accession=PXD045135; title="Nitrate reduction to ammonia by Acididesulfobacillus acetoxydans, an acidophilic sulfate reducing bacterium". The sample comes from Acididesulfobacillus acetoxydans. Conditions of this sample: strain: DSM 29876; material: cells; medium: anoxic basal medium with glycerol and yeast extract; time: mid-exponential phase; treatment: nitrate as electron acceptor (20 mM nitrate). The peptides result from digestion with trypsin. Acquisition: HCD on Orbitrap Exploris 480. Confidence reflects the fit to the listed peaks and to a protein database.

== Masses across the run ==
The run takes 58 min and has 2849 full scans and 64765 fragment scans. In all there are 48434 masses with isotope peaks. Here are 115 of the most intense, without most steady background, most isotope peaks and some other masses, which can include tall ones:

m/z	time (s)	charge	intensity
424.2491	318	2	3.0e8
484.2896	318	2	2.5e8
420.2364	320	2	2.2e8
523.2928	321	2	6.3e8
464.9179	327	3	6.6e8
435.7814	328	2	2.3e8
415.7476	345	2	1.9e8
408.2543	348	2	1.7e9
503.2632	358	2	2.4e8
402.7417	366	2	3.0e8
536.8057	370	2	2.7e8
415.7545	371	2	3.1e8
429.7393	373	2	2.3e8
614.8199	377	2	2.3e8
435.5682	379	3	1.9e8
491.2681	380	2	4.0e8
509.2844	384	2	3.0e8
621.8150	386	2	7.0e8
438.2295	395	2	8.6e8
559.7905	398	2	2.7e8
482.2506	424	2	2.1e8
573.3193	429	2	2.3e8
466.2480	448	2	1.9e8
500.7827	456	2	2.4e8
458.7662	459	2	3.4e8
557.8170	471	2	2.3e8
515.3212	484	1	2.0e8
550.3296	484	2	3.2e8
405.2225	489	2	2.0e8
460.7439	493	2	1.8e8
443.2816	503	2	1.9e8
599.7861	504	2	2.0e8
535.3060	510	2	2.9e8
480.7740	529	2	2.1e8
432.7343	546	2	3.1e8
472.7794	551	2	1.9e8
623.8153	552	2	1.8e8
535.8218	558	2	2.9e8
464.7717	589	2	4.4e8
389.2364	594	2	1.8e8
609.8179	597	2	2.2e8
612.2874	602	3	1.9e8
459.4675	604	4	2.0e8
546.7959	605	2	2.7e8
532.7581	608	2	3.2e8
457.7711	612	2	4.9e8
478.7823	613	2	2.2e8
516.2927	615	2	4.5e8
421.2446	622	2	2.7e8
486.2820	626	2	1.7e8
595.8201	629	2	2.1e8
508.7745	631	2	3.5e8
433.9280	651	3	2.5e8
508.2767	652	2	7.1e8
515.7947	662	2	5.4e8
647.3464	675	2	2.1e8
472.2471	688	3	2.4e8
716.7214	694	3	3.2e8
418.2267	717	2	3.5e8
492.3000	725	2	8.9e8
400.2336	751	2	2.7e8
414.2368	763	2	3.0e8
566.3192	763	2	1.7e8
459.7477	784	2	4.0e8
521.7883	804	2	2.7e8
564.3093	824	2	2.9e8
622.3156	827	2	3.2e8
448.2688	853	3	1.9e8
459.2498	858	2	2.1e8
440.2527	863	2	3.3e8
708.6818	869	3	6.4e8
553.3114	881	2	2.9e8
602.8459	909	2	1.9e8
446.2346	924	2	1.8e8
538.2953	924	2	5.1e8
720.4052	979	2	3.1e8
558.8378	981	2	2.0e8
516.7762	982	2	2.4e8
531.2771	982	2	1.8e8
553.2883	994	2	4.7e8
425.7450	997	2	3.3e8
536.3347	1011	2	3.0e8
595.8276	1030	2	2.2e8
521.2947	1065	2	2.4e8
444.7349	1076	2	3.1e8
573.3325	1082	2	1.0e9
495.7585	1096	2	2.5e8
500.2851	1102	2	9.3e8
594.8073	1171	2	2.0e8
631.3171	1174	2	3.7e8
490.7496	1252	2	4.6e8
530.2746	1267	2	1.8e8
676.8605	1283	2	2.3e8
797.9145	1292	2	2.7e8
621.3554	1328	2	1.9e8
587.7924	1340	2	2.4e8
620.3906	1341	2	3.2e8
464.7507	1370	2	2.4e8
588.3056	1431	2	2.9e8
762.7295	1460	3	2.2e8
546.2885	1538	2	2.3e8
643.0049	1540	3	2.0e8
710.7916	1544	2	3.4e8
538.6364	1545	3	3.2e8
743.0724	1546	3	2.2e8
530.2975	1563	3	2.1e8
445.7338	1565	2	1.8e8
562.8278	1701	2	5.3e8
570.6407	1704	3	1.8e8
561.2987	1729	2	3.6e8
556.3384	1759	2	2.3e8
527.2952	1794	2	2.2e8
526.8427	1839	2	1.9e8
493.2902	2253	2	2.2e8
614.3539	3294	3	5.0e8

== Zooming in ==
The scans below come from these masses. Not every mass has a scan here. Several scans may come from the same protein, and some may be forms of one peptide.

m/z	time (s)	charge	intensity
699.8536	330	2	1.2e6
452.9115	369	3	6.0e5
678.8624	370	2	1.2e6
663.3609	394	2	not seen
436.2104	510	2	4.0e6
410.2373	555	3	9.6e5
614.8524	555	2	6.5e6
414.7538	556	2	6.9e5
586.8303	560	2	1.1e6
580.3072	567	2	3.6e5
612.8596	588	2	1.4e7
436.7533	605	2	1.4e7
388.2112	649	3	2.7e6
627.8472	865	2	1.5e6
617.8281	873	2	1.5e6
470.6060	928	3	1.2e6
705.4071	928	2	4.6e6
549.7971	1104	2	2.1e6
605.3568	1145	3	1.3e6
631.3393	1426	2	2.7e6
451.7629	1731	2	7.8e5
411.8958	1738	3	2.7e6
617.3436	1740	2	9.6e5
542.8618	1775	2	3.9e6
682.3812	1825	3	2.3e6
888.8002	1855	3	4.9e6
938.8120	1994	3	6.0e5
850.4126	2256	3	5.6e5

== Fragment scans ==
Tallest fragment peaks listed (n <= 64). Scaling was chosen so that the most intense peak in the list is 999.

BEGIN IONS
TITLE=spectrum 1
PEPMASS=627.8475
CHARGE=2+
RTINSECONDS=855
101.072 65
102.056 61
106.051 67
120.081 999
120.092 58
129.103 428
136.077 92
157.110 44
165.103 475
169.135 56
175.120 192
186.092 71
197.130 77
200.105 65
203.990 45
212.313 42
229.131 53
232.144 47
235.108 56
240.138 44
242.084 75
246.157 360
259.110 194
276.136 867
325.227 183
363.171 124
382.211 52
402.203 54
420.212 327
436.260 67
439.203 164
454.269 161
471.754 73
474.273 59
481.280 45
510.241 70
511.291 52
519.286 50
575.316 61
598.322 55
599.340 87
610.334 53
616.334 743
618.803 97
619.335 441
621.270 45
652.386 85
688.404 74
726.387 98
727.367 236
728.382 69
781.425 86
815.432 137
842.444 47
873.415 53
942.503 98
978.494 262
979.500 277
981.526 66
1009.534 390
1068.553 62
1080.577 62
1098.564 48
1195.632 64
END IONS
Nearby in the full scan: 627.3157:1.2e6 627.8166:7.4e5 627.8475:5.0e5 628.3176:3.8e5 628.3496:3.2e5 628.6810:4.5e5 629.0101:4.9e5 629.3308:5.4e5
Labelled peaks:
- 102.06: immonium E
- 157.11: y1-H2O
- 175.12: y1
- 229.13: y2-NH3
- 246.16: y2
- 382.21: b7-H2O(2+)
- 471.75: y8(2+)
- 474.27: y4
- 619.34: parent-NH3(2+)
- 652.39: b6
- 781.43: b7
- 942.50: y8
- 1009.53: b9
- 1080.58: b10
- 1098.56: y10
Putative peptide: RGVPLEEVEAR
Assignment confidence: confident, 99%
Probable second peptide in the scan: FQYAQPVKEGS (2+, m/z 627.32): y1 106.05, b2 276.14, y4 420.21, b3 439.20, b4 510.24, y6 616.33, y8 815.43, y9 978.49

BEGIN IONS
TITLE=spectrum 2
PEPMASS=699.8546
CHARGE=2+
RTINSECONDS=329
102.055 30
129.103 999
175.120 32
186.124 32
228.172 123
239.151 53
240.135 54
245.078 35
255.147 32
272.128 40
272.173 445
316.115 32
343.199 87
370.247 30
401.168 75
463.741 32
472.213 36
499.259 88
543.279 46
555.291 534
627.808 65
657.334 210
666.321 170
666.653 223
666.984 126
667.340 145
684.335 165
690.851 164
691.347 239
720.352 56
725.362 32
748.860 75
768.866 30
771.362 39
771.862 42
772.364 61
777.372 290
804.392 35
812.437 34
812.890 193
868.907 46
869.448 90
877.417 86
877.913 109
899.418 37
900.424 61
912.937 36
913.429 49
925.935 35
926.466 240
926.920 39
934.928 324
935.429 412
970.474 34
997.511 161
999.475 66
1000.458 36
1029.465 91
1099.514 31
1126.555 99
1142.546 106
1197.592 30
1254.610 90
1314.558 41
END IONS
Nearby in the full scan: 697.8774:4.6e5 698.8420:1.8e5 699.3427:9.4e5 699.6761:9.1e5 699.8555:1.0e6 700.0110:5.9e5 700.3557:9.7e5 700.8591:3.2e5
Labelled peaks:
- 102.06: immonium E
- 175.12: y1
- 239.15: b2-H2O
- 240.14: b2-NH3
- 370.25: b3
- 463.74: b8(2+)
- 657.33: y6
- 690.85: parent-H2O(2+)
- 691.35: parent-NH3(2+)
- 772.36: y7
- 900.42: y8
- 926.47: b8
- 1029.47: y9
- 1142.55: y10
Putative peptide: QKIEQDPSNPSR
Assignment confidence: probable, 95%
Probable second peptide in the scan: VKDEAGGGQGAEAGGKEPGEPR (3+, m/z 699.34): b2 228.17, y2 272.17, b3 343.20, b5 543.28, y5 555.29, y6 684.34, y8 869.45, y10 997.51, b12 1099.51, y11 1126.56, y12 1197.59, y13 1254.61

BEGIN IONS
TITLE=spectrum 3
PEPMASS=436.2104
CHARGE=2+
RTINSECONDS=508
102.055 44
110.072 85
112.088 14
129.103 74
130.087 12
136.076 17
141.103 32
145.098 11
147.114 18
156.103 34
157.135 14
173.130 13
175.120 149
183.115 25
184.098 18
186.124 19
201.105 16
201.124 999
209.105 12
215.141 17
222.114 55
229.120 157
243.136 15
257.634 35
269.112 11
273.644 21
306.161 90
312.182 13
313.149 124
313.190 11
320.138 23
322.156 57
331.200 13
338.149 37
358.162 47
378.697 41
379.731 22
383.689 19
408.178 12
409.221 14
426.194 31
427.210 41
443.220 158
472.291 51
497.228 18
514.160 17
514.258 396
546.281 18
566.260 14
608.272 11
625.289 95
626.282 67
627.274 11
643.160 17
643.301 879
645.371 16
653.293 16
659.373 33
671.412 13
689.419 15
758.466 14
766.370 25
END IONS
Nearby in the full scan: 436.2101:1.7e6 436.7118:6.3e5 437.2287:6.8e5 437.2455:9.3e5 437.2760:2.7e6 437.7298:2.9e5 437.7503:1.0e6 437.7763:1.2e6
Labelled peaks:
- 102.06: immonium E
- 110.07: immonium H
- 112.09: immonium R-NH3
- 175.12: y1
- 201.12: a2
- 209.11: int(AH)
- 215.14: int(IE-CO)
- 229.12: b2
- 243.14: int(IE)
- 257.63: y4(2+)
- 306.16: y2
- 313.15: y5-H2O(2+)
- 320.14: int(EAH-H2O)
- 322.16: y5(2+)
- 338.15: int(EAH)
- 358.16: b3
- 378.70: y6(2+)
- 426.19: y3-NH3
- 443.22: y3
- 497.23: y4-NH3
- 514.26: y4
- 566.26: b5
- 625.29: y5-H2O
- 643.30: y5
Putative peptide: DIEAHMR
Assignment confidence: confident, 99%

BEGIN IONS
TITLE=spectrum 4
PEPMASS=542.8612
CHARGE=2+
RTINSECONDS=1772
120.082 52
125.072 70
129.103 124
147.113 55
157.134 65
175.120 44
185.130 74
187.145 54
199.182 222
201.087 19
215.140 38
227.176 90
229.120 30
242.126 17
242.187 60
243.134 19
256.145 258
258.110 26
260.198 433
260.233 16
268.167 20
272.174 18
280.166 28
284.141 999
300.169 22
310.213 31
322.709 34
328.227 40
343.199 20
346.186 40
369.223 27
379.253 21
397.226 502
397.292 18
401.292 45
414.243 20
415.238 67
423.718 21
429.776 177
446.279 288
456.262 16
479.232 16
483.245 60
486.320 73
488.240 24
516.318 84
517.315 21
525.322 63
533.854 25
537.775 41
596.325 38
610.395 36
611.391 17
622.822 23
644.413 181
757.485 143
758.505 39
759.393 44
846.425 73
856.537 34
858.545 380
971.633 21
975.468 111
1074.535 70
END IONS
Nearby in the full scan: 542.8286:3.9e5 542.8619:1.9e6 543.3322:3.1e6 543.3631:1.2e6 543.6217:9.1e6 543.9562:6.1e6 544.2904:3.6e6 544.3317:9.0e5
Labelled peaks:
- 175.12: y1
- 199.18: a2
- 227.18: b2
- 310.21: b3-H2O
- 322.71: y5(2+)
- 328.23: b3
- 379.25: y6(2+)
- 401.29: y3
- 429.78: y7(2+)
- 486.32: y8(2+)
- 516.32: y4
- 533.85: parent-H2O(2+)
- 644.41: y5
- 858.55: y7
- 971.63: y8
Putative peptide: LITIKDLIR
Assignment confidence: confident, 99%
Probable second peptide in the scan: IAAEGLVESYIHGGGR (3+, m/z 543.62): b2 185.13, y4 346.19, y5 483.25, y7 759.39, y8 846.43, y9 975.47, y10 1074.54

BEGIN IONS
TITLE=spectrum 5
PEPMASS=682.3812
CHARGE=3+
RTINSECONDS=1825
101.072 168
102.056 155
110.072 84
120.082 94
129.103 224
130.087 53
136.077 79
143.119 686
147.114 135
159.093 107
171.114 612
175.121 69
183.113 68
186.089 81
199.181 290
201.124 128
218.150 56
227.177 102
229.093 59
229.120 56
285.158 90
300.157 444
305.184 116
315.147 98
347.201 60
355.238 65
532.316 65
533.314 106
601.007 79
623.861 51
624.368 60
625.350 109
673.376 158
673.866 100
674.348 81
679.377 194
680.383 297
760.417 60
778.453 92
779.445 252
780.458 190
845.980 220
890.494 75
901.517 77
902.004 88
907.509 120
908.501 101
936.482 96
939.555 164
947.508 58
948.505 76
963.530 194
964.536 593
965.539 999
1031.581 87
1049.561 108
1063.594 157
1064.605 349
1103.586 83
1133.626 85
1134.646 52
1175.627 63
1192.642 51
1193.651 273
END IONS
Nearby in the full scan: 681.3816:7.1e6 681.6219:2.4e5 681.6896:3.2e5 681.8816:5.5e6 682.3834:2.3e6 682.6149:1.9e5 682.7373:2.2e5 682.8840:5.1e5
Labelled peaks: none
Putative peptide: no confident match

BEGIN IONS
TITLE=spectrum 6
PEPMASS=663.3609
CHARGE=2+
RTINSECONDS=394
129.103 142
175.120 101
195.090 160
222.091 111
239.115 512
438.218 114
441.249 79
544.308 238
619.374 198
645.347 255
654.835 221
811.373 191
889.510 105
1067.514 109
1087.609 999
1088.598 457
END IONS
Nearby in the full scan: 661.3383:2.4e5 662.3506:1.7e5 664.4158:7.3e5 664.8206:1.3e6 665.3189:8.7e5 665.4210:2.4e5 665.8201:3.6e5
Labelled peaks:
- 175.12: y1
- 239.12: b2
- 544.31: y10(2+)
- 619.37: y5
- 889.51: y8
- 1087.61: y10
Putative peptide: THPTGNVPPHLR
Assignment confidence: probable, 90%

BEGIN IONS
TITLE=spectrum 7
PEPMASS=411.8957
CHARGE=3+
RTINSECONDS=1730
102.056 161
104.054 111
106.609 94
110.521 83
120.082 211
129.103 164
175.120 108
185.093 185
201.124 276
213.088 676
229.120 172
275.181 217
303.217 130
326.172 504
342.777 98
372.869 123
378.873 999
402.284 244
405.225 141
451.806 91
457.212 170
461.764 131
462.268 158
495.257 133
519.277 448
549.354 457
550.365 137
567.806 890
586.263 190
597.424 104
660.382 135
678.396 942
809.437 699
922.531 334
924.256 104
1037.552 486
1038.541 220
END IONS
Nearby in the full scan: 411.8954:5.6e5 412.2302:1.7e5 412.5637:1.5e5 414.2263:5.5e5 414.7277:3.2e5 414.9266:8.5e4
Labelled peaks:
- 102.06: immonium E
- 104.05: immonium M
- 120.08: immonium F
- 129.10: y1-H2O
- 185.09: int(PD-CO)
- 201.12: int(DL-CO)
- 213.09: int(PD)
- 229.12: int(DL)
- 275.18: y4(2+)
- 303.22: y2
- 326.17: int(PDL)
- 378.87: y9(3+)
- 402.28: y3
- 405.23: y6(2+)
- 457.21: int(PDLM)
- 461.76: y7(2+)
- 519.28: y8(2+)
- 549.35: y4
- 567.81: y9(2+)
- 660.38: y5-H2O
- 678.40: y5
- 809.44: y6
- 922.53: y7
- 1037.55: y8
Putative peptide: VPDLMEFVRK
Assignment confidence: confident, 99%

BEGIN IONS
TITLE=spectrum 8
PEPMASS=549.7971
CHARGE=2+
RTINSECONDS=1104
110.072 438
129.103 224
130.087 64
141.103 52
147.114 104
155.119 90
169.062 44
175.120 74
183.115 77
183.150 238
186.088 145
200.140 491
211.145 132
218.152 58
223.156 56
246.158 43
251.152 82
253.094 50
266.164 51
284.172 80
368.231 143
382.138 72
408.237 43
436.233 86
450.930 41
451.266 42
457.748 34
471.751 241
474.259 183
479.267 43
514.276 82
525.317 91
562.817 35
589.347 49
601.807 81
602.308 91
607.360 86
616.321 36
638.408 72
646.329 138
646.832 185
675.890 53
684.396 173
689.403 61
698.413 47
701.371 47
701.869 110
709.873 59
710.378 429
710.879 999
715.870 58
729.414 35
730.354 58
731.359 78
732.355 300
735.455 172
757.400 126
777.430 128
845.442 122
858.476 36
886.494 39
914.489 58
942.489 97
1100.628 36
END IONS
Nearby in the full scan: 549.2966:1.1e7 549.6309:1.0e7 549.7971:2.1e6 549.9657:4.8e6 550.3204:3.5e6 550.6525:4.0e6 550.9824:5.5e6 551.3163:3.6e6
Compared with scan 1, the neutral mass is about 156.10 Da lighter. Recurring here: scan 1's y1, y2, y8 and y8(2+).
Labelled peaks:
- 129.10: a2
- 175.12: y1
- 246.16: y2
- 471.75: y8(2+)
- 732.36: y6
- 845.44: y7
- 942.49: y8
Putative peptide: GVPLEEVEAR
Assignment confidence: confident, 99%
Probable second peptide in the scan: ANLHILDHPLIQHK (3+, m/z 550.32): y1 147.11, b2 186.09, y2 284.17, b4 436.23, y4 525.32, y6 735.46, b7 777.43, b8 914.49, y9 1100.63

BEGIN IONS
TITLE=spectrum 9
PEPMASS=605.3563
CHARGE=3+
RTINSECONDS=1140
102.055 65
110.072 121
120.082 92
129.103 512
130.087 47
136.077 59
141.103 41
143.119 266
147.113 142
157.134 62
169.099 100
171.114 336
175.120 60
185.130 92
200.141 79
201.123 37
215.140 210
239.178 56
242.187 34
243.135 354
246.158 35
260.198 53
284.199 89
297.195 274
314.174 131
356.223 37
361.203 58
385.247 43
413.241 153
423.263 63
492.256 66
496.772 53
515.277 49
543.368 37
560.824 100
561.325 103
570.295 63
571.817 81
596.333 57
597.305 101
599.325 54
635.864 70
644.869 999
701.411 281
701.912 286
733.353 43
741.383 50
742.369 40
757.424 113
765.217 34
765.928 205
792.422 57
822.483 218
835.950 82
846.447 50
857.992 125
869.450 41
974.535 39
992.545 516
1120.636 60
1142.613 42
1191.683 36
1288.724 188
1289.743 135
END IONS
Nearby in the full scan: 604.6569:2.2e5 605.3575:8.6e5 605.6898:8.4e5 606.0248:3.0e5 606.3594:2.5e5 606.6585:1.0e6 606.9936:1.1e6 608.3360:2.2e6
Labelled peaks:
- 102.06: immonium E
- 129.10: y1-H2O
- 130.09: y1-NH3
- 136.08: immonium Y
- 141.10: int(PA-CO)
- 143.12: a2
- 147.11: y1
- 157.13: int(AI-CO)
- 169.10: int(PA)
- 171.11: b2
- 185.13: int(AI)
- 200.14: int(AK)
- 215.14: int(IE-CO)
- 242.19: y2-H2O
- 243.14: int(IE)
- 260.20: y2
- 284.20: b3
- 297.20: int(PAK)
- 314.17: int(AIE)
- 385.25: a4
- 413.24: b4
- 423.26: y3
- 496.77: y8(2+)
- 560.82: y9(2+)
- 561.33: y9(2+) isotope
- 635.86: y11-H2O(2+)
- 644.87: y11(2+)
- 701.41: y12(2+)
- 701.91: y12(2+) isotope
- 733.35: int(PENTKY)
- 757.42: y13-NH3(2+)
- 765.93: y13(2+)
- 822.48: y14(2+)
- 857.99: y15(2+)
- 974.54: y8-H2O
- 992.55: y8
- 1120.64: y9
- 1191.68: y10
- 1288.72: y11
Putative peptide: VAIEIPAKPENTKYLK
Assignment confidence: confident, 99%

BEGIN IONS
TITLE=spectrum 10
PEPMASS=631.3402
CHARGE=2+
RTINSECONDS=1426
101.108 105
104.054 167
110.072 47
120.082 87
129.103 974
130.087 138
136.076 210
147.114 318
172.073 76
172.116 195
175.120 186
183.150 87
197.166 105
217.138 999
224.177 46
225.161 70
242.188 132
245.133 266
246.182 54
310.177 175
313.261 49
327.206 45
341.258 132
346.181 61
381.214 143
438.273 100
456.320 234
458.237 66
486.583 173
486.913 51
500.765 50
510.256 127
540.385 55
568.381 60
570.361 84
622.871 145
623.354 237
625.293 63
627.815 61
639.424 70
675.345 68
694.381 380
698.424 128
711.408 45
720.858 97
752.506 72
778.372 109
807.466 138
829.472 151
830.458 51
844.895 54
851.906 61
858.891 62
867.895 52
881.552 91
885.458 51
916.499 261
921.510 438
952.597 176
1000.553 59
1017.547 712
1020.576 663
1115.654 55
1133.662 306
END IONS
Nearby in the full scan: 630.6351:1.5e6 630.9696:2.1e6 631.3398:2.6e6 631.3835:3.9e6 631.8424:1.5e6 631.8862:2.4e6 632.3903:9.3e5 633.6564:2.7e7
Labelled peaks:
- 101.11: immonium K
- 104.05: immonium M
- 129.10: y1-H2O
- 130.09: y1-NH3
- 147.11: y1
- 217.14: a2
- 245.13: b2
- 246.18: y2
- 346.18: b3
- 456.32: y4
- 500.77: y9-NH3(2+)
- 570.36: y5
- 698.42: y6
- 829.47: y7
- 916.50: y8
- 1017.55: y9
Putative peptide: MITSMQNPLVK
Assignment confidence: confident, 99%
Probable second peptide in the scan: KLVNIAIEAYK (2+, m/z 631.38): b2 242.19, y2 310.18, b3 341.26, y3 381.21, y4 510.26, b5 568.38, b6 639.42, y6 694.38, b7 752.51, y7 807.47, b8 881.55, y8 921.51, y9 1020.58, b10 1115.65, y10 1133.66

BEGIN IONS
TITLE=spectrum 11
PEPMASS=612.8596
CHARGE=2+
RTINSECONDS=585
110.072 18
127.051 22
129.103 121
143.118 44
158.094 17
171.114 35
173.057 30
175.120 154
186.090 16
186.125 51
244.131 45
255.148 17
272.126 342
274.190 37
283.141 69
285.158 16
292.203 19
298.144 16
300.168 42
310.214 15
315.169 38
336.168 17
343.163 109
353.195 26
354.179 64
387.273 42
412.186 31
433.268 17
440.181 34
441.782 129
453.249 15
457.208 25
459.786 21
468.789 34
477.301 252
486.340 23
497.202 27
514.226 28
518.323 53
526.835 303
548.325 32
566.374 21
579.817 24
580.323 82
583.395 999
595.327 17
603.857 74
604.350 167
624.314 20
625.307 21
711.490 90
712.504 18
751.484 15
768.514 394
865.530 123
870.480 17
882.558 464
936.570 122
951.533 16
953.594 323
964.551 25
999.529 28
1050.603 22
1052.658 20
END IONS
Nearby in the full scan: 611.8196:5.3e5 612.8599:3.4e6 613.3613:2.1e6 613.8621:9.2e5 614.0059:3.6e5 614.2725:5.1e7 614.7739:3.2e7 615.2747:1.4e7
Labelled peaks:
- 143.12: int(VA-CO)
- 158.09: y1-NH3
- 171.11: int(VA)
- 173.06: b2
- 175.12: y1
- 186.09: int(AN)
- 186.13: int(GK)
- 244.13: a3
- 272.13: b3
- 274.19: y2
- 285.16: int(VAN)
- 300.17: int(NGK)
- 310.21: int(PVL)
- 315.17: a4
- 343.16: b4
- 387.27: y3
- 433.27: y8-NH3(2+)
- 440.18: b5-NH3
- 441.78: y8(2+)
- 457.21: b5
- 468.79: y9-NH3(2+)
- 477.30: y9(2+)
- 486.34: y4
- 497.20: b6-NH3
- 514.23: b6
- 518.32: y10-NH3(2+)
- 526.84: y10(2+)
- 566.37: y5-NH3
- 583.40: y5
- 603.86: parent-H2O(2+)
- 604.35: parent-NH3(2+)
- 624.31: b7-H2O
- 711.49: y6
- 751.48: y7-NH3
- 768.51: y7
- 865.53: y8-NH3
- 882.56: y8
- 936.57: y9-NH3
- 951.53: b10
- 953.59: y9
- 1050.60: b11
- 1052.66: y10
Putative peptide: GDVANGKPVLVR
Assignment confidence: confident, 99%

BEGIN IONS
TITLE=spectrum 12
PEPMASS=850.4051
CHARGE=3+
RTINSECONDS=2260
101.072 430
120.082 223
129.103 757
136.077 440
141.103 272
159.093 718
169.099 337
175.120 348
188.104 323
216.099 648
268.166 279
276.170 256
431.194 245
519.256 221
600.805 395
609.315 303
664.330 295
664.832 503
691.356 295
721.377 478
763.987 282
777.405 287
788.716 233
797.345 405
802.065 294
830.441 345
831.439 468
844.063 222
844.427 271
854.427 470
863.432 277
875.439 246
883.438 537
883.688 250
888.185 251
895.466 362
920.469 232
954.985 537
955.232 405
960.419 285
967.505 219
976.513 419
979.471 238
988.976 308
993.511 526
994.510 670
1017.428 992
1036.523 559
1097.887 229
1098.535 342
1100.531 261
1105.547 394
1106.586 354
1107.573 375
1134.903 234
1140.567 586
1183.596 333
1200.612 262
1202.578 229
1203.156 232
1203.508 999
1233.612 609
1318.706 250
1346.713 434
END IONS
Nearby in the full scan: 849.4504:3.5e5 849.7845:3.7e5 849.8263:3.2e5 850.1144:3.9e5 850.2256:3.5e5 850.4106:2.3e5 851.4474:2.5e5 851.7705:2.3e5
Labelled peaks:
- 101.07: immonium Q
- 136.08: immonium Y
- 159.09: immonium W
- 175.12: y1
- 216.10: y4-NH3(2+)
- 276.17: y2
- 431.19: y4-NH3
- 519.26: y5
- 797.35: y7
- 863.43: b7
- 960.42: y8
- 976.51: b8
- 1017.43: y9
- 1100.53: y18(2+)
- 1105.55: b9
- 1203.51: y10
- 1233.61: b10
- 1318.71: a11
- 1346.71: b11
Putative peptide: VYSRDELLEQIWGYDYAGDTR
Assignment confidence: confident, 99%

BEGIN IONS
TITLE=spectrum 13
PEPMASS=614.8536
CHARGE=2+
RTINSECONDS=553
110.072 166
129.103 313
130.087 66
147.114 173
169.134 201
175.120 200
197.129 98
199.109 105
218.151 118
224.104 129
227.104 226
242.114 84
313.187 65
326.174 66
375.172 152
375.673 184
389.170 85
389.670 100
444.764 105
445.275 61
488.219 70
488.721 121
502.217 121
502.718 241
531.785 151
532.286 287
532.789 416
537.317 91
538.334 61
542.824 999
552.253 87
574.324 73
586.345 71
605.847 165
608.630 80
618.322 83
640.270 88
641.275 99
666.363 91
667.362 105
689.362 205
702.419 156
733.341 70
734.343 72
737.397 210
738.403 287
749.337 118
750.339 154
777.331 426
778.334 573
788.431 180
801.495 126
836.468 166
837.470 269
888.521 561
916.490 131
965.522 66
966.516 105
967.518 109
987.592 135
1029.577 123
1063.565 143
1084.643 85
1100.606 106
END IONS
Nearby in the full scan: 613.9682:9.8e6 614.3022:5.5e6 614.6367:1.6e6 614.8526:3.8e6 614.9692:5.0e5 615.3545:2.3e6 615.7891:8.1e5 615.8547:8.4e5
Labelled peaks:
- 129.10: y1-H2O
- 130.09: y1-NH3
- 147.11: y1
- 218.15: y2
- 224.10: b3-H2O
- 242.11: b3
- 444.76: y8(2+)
- 445.28: y4
- 532.79: b11-H2O(2+)
- 542.82: y10(2+)
- 574.32: y5
- 586.35: y11(2+)
- 605.85: parent-H2O(2+)
- 702.42: y6
- 801.50: y7
- 888.52: y8
- 987.59: y9
- 1084.64: y10
Putative peptide: GSPVSVKENIAK
Assignment confidence: confident, 99%

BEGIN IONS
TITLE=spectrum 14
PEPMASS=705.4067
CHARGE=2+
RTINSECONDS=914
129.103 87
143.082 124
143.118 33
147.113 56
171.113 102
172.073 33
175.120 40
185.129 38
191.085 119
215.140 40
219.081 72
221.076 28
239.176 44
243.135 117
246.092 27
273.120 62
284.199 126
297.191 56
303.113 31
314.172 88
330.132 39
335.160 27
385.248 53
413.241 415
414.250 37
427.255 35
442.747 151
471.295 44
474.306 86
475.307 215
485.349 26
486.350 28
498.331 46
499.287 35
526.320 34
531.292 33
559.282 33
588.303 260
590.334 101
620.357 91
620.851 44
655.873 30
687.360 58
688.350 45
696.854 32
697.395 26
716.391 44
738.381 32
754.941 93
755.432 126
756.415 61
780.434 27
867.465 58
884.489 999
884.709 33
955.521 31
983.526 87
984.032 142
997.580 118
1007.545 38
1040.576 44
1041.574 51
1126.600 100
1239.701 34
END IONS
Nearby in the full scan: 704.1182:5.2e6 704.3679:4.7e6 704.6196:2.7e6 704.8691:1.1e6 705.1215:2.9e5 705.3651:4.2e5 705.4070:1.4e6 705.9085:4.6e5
Compared with scan 9, this peptide measures about 404.25 Da lighter. Shared peaks include scan 9's b2, b3, b4 and y1. Moved by the same mass, divided by the ion's charge: that scan's y8 to 588.30 (y5 here), y9 to 716.39 (y6 here), y11 to 884.49 (y8 here), y11(2+) to 442.75 (y8(2+) here), y12(2+) to 499.29 (y9(2+) here).
Labelled peaks:
- 129.10: y1-H2O
- 143.12: a2
- 147.11: y1
- 171.11: b2
- 185.13: int(AI)
- 215.14: int(IE-CO)
- 243.14: int(IE)
- 284.20: b3
- 297.19: int(PAK)
- 314.17: int(AIE)
- 385.25: a4
- 413.24: b4
- 427.26: int(AIEI)
- 442.75: y8(2+)
- 498.33: a5
- 499.29: y9(2+)
- 526.32: b5
- 588.30: y5
- 620.36: y11(2+)
- 655.87: y12(2+)
- 716.39: y6
- 867.47: y8-NH3
- 884.49: y8
- 997.58: y9
- 1239.70: y11
Putative peptide: VAIEIPAKPENTK
Assignment confidence: confident, 99%

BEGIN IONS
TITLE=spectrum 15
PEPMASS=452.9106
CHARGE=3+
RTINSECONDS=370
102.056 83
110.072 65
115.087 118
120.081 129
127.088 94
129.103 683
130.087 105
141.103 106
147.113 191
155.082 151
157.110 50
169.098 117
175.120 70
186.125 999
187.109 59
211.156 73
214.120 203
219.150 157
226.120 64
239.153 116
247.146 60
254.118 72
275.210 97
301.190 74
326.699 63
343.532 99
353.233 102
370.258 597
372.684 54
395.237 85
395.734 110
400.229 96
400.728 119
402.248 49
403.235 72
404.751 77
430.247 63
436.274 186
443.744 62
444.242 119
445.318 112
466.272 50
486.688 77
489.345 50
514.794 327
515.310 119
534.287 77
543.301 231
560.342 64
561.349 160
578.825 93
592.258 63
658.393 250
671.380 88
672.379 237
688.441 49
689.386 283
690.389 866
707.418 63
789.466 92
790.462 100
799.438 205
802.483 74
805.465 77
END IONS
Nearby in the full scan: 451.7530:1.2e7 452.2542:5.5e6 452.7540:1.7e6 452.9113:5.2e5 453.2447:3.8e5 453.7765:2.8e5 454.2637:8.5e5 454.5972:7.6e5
Labelled peaks:
- 102.06: a1
- 129.10: y1-H2O
- 130.09: y1-NH3
- 147.11: y1
- 254.12: b3-H2O
- 275.21: y2
- 466.27: y8(2+)
- 489.35: y4
- 514.79: y9(2+)
- 543.30: y10(2+)
- 578.83: y11(2+)
- 688.44: y6
- 802.48: y7
Putative peptide: EAAGPENAQTLKK
Assignment confidence: confident, 99%

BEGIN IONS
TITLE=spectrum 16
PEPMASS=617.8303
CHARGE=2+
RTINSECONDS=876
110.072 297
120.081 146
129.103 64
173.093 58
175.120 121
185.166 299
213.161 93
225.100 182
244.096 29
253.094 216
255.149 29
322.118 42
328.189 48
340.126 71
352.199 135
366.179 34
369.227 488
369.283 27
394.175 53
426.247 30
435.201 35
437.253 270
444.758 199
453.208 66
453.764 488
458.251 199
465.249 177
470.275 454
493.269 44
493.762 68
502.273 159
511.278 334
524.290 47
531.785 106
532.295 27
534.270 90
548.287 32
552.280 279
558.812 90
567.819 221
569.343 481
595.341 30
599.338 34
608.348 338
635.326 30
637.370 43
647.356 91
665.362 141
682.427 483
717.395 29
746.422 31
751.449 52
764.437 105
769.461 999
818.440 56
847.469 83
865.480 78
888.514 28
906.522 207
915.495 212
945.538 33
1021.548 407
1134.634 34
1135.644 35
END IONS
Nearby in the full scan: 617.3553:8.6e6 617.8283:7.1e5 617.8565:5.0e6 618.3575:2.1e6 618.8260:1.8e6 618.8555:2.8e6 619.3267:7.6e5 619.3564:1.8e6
Labelled peaks:
- 120.08: immonium F
- 129.10: y1-H2O
- 173.09: b2
- 458.25: y8(2+)
- 531.79: y9(2+)
- 717.40: y6
- 818.44: y7
- 915.50: y8
Putative peptide: TAFPTDDALRK
Assignment confidence: probable, 90%
Probable second peptide in the scan: VLDHSLVTPPR (2+, m/z 617.35): y1 175.12, b2 213.16, b3 328.19, y3 369.23, b4 465.25, y4 470.28, b5 552.28, y5 569.34, b6 665.36, y6 682.43, b7 764.44, y7 769.46, b8 865.48, y8 906.52, y9 1021.55, y10 1134.63

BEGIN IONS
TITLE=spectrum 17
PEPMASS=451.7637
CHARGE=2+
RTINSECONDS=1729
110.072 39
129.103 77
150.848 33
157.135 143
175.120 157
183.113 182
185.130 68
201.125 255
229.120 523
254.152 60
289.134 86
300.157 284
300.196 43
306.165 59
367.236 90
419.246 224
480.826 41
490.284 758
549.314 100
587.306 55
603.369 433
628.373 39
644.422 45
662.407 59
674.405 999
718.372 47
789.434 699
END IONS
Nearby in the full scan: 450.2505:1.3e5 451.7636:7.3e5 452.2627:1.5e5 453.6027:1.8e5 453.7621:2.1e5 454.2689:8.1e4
Labelled peaks:
- 157.14: int(AL-CO)
- 175.12: y1
- 185.13: int(AL)
- 201.13: a2
- 229.12: b2
- 289.13: y2-NH3
- 300.16: b3
- 306.17: y2
- 419.25: y3
- 490.28: y4
- 603.37: y5
- 674.41: y6
- 789.43: y7
Putative peptide: LDALALMR
Assignment confidence: confident, 99%

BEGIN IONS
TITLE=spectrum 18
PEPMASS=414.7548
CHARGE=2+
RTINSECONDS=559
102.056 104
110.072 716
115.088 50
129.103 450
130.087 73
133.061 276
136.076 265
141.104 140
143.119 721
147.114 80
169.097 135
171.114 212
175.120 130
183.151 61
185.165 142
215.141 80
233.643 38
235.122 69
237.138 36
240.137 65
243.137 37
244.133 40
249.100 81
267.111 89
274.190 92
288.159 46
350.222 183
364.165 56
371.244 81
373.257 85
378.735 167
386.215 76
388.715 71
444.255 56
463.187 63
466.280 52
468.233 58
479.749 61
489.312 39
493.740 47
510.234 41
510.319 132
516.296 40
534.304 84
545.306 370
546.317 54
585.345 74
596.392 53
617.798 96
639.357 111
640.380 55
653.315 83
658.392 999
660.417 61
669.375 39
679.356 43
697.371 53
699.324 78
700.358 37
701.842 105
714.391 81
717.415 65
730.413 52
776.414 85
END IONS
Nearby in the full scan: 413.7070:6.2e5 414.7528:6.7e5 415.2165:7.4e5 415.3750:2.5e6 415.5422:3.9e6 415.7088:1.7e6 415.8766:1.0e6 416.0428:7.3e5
Labelled peaks:
- 102.06: y1-H2O
- 143.12: a2
- 171.11: b2
- 288.16: y3
- 371.24: int(LTR)
- 444.26: y4
- 545.31: y5
- 640.38: y6-H2O
- 658.39: y6
Putative peptide: AVLTRPAT
Assignment confidence: probable, 95%

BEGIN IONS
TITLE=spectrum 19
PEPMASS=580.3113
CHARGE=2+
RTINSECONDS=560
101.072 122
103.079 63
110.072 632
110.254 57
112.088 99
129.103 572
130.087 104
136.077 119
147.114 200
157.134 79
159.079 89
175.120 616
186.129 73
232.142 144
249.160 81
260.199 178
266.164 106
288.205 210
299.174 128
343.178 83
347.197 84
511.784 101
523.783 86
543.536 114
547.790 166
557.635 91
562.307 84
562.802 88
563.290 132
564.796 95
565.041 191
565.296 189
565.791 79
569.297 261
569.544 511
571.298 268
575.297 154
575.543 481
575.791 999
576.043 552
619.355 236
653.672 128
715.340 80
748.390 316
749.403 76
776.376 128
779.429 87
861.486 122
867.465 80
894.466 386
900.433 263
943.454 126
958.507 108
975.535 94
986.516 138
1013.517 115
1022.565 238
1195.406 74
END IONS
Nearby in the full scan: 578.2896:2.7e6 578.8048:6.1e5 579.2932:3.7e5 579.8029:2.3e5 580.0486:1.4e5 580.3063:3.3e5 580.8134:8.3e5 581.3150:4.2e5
Labelled peaks:
- 101.07: immonium Q
- 110.07: immonium H
- 129.10: y1-H2O
- 130.09: y1-NH3
- 136.08: immonium Y
- 147.11: y1
- 260.20: y2
- 266.16: b2
- 511.78: y8(2+)
- 894.47: y7
- 900.43: b7
- 1013.52: b8
- 1022.57: y8
Putative peptide: HKDYVQEIK
Assignment confidence: confident, 99%

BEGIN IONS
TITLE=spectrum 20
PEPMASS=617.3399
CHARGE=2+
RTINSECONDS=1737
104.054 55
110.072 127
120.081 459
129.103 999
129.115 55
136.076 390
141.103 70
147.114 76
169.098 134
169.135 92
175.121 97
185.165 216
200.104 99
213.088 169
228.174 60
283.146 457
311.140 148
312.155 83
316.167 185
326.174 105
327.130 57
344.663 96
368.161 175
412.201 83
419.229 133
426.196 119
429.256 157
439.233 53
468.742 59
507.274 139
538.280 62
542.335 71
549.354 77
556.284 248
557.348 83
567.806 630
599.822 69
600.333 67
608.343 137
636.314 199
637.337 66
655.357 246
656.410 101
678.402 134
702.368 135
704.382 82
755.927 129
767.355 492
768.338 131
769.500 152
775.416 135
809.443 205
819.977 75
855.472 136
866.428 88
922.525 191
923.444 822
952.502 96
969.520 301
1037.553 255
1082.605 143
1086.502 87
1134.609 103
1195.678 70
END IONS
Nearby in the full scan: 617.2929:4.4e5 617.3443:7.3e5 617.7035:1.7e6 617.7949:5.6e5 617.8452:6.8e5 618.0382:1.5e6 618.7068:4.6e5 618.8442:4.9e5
Same neutral mass as scan 7, at another charge and at about the same time. Shared peaks include scan 7's y4, y5, y6, y7, y8 and y9(2+).
Labelled peaks:
- 104.05: immonium M
- 120.08: immonium F
- 129.10: y1-H2O
- 129.12: immonium R
- 147.11: y1
- 169.14: a2
- 312.16: b3
- 326.17: int(PDL)
- 549.35: y4
- 556.28: b5
- 567.81: y9(2+)
- 678.40: y5
- 809.44: y6
- 922.53: y7
- 1037.55: y8
- 1134.61: y9
Putative peptide: VPDLMEFVRK
Assignment confidence: confident, 99%
Probable second peptide in the scan: FYGVMEGQFR (2+, m/z 617.29): y1 175.12, b2 311.14, b3 368.16, y4 507.27, y5 636.31, y6 767.36, y7 866.43, y8 923.44

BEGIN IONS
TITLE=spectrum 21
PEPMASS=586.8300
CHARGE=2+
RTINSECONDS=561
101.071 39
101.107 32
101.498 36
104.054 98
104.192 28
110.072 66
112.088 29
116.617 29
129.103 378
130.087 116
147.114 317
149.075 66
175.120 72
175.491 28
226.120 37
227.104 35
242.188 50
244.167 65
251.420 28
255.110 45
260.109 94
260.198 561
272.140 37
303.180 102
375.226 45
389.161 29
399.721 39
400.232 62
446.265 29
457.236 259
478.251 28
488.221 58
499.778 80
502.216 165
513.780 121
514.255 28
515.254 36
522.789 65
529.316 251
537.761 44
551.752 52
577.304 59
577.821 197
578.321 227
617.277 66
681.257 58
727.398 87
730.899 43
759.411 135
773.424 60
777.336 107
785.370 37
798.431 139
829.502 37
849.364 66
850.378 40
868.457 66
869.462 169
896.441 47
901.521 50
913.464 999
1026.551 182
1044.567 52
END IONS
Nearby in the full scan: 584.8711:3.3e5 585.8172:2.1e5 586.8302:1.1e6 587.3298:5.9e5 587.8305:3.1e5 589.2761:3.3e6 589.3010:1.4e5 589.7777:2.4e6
Labelled peaks:
- 101.11: immonium K
- 104.05: immonium M
- 112.09: immonium R-NH3
- 129.10: y1-H2O
- 130.09: y1-NH3
- 147.11: y1
- 242.19: y2-H2O
- 255.11: b2-NH3
- 260.20: y2
- 272.14: b2
- 375.23: y3
- 399.72: b7(2+)
- 400.23: b3
- 446.27: y4
- 457.24: b8(2+)
- 513.78: b9(2+)
- 529.32: y9(2+)
- 577.30: y5
- 577.82: parent-H2O(2+)
- 578.32: parent-NH3(2+)
- 727.40: b6
- 773.42: y7
- 798.43: b7
- 896.44: b8-NH3
- 901.52: y8
- 913.46: b8
- 1026.55: b9
Putative peptide: DRKPVMADLK
Assignment confidence: confident, 99%

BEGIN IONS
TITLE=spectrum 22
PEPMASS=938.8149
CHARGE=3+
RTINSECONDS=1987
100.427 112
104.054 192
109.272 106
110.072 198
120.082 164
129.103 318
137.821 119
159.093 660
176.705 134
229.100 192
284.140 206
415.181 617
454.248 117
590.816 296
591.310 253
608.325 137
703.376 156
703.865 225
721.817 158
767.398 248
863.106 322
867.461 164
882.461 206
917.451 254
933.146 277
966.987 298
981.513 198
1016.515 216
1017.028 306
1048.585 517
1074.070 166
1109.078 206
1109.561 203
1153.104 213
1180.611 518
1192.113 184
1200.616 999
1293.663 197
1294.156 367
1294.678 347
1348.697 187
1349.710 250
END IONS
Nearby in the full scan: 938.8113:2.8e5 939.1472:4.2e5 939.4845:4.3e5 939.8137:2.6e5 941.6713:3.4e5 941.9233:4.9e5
Labelled peaks:
- 104.05: immonium M
- 120.08: immonium F
- 159.09: immonium W
- 229.10: b2
- 284.14: int(PW)
- 415.18: b3
- 590.82: y10(2+)
- 608.33: y5
- 703.38: y13(2+)
- 767.40: y15(2+)
- 882.46: b8
- 917.45: y18(2+)
- 933.15: parent-NH3(3+)
- 966.99: y19(2+)
- 981.51: b9
- 1016.52: y20(2+)
- 1180.61: y10
- 1192.11: y24-NH3(2+)
- 1200.62: y24(2+)
- 1293.66: y25(2+)
- 1294.16: y25(2+) isotope
- 1348.70: y12
- 1349.71: y12 isotope
Putative peptide: MPWPSALVVGNEGAGPAPAFKEQAYAR
Assignment confidence: probable, 90%

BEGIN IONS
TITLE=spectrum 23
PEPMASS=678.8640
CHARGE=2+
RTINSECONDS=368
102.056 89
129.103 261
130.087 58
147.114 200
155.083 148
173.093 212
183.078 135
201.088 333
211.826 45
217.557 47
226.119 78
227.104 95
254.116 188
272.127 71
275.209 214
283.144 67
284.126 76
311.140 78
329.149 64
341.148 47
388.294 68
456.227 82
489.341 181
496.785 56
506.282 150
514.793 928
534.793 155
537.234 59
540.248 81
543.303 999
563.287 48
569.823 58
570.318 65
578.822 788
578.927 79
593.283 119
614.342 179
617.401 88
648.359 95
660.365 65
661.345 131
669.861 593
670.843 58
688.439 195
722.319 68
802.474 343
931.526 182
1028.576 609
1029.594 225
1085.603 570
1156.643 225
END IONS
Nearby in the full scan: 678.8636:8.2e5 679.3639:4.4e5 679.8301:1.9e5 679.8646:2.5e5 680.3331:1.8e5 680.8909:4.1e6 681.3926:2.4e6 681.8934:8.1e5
The same neutral mass as scan 15, at another charge and at about the same time. Shared peaks include scan 15's y1, y2, y4, y6, y7, y9(2+), y10(2+) and y11(2+).
Labelled peaks:
- 102.06: a1
- 129.10: y1-H2O
- 130.09: y1-NH3
- 147.11: y1
- 155.08: int(GP)
- 173.09: a2
- 183.08: b2-H2O
- 201.09: b2
- 226.12: int(AGP)
- 227.10: int(PE)
- 254.12: b3-H2O
- 272.13: b3
- 275.21: y2
- 284.13: int(GPE)
- 311.14: b4-H2O
- 329.15: b4
- 341.15: int(PEN)
- 388.29: y3
- 489.34: y4
- 506.28: y9-NH3(2+)
- 514.79: y9(2+)
- 534.79: y10-NH3(2+)
- 537.23: b6-H2O
- 540.25: int(PENAQ)
- 543.30: y10(2+)
- 569.82: y11-H2O(2+)
- 578.82: y11(2+)
- 614.34: y12(2+)
- 617.40: y5
- 669.86: parent-H2O(2+)
- 688.44: y6
- 722.32: b8-H2O
- 802.47: y7
- 931.53: y8
- 1028.58: y9
- 1085.60: y10
- 1156.64: y11
Putative peptide: EAAGPENAQTLKK
Assignment confidence: confident, 99%

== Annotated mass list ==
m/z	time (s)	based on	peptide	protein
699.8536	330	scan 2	QKIEQDPSNPSR	Stage 0 sporulation protein A homolog (A0A8S0XCW3)
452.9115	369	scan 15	EAAGPENAQTLKK	endopeptidase La (A0A8S0WL26)
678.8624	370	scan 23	EAAGPENAQTLKK	endopeptidase La (A0A8S0WL26)
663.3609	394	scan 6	THPTGNVPPHLR	DNA polymerase III, clamp loader complex, gamma/delta/delta subunit, C-terminal (A0A8S0WG33)
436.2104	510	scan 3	DIEAHMR	Mutator family transposase (A0A8S0WF14)
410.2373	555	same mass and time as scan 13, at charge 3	GSPVSVKENIAK	Dinitrogenase iron-molybdenum cofactor (A0A8S0Y0M5)
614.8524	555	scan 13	GSPVSVKENIAK	Dinitrogenase iron-molybdenum cofactor (A0A8S0Y0M5)
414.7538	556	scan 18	AVLTRPAT	Fe-S oxidoreductase (A0A8S0X4B5)
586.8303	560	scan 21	DRKPVMADLK	Mutator family transposase (A0A8S0WF14)
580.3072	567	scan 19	HKDYVQEIK	endopeptidase La (A0A8S0WL26)
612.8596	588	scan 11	GDVANGKPVLVR	ribBA
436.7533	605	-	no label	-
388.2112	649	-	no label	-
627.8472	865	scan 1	RGVPLEEVEAR	50S ribosomal protein L30e-like (A0A8S0W6L9)
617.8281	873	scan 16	TAFPTDDALRK	Mutator family transposase (A0A8S0WF14)
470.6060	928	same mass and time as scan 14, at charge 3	VAIEIPAKPENTK	ribBA
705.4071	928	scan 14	VAIEIPAKPENTK	ribBA
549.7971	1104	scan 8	GVPLEEVEAR	50S ribosomal protein L30e-like (A0A8S0W6L9)
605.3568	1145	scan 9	VAIEIPAKPENTKYLK	ribBA
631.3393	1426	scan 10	MITSMQNPLVK	50S ribosomal protein L30e-like (A0A8S0W6L9)
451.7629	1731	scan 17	LDALALMR	endopeptidase La (A0A8S0WL26)
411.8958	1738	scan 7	VPDLMEFVRK	ribBA
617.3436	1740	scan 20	VPDLMEFVRK	ribBA
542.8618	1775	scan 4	LITIKDLIR	ribBA
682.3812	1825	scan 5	no label	-
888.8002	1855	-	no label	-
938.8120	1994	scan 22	MPWPSALVVGNEGAGPAPAFKEQAYAR	50S ribosomal protein L30e-like (A0A8S0W6L9)
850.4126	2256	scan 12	VYSRDELLEQIWGYDYAGDTR	Stage 0 sporulation protein A homolog (A0A8S0XCW3)

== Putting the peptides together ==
- Scans 1, 8, 10 and 22: 4 peptides of 50S ribosomal protein L30e-like (DEACI_0605, A0A8S0W6L9). These scans cover residues 1-11, 70-80 and 206-232 of its 265 residues.
- Scans 2 and 12: 2 peptides of Stage 0 sporulation protein A homolog (DEACI_0177, A0A8S0XCW3). These scans cover residues 187-207 and 218-229 of its 242 residues.
- Scans 3, 16 and 21: 3 peptides of Mutator family transposase (DEACI_1235, A0A8S0WF14). These scans cover residues 120-126, 270-279 and 354-364 of its 403 residues.
- Scans 4, 7, 9, 11, 14 and 20: 5 peptides of Riboflavin biosynthesis protein RibBA (ribBA, A0A8S0WGE8). These scans cover residues 174-183, 188-196, 240-251 and 371-386 of its 400 residues.
- Scans 15, 17, 19 and 23: 3 peptides of endopeptidase La (DEACI_0412, A0A8S0WL26). These scans cover residues 48-55, 121-129 and 135-147 of its 629 residues.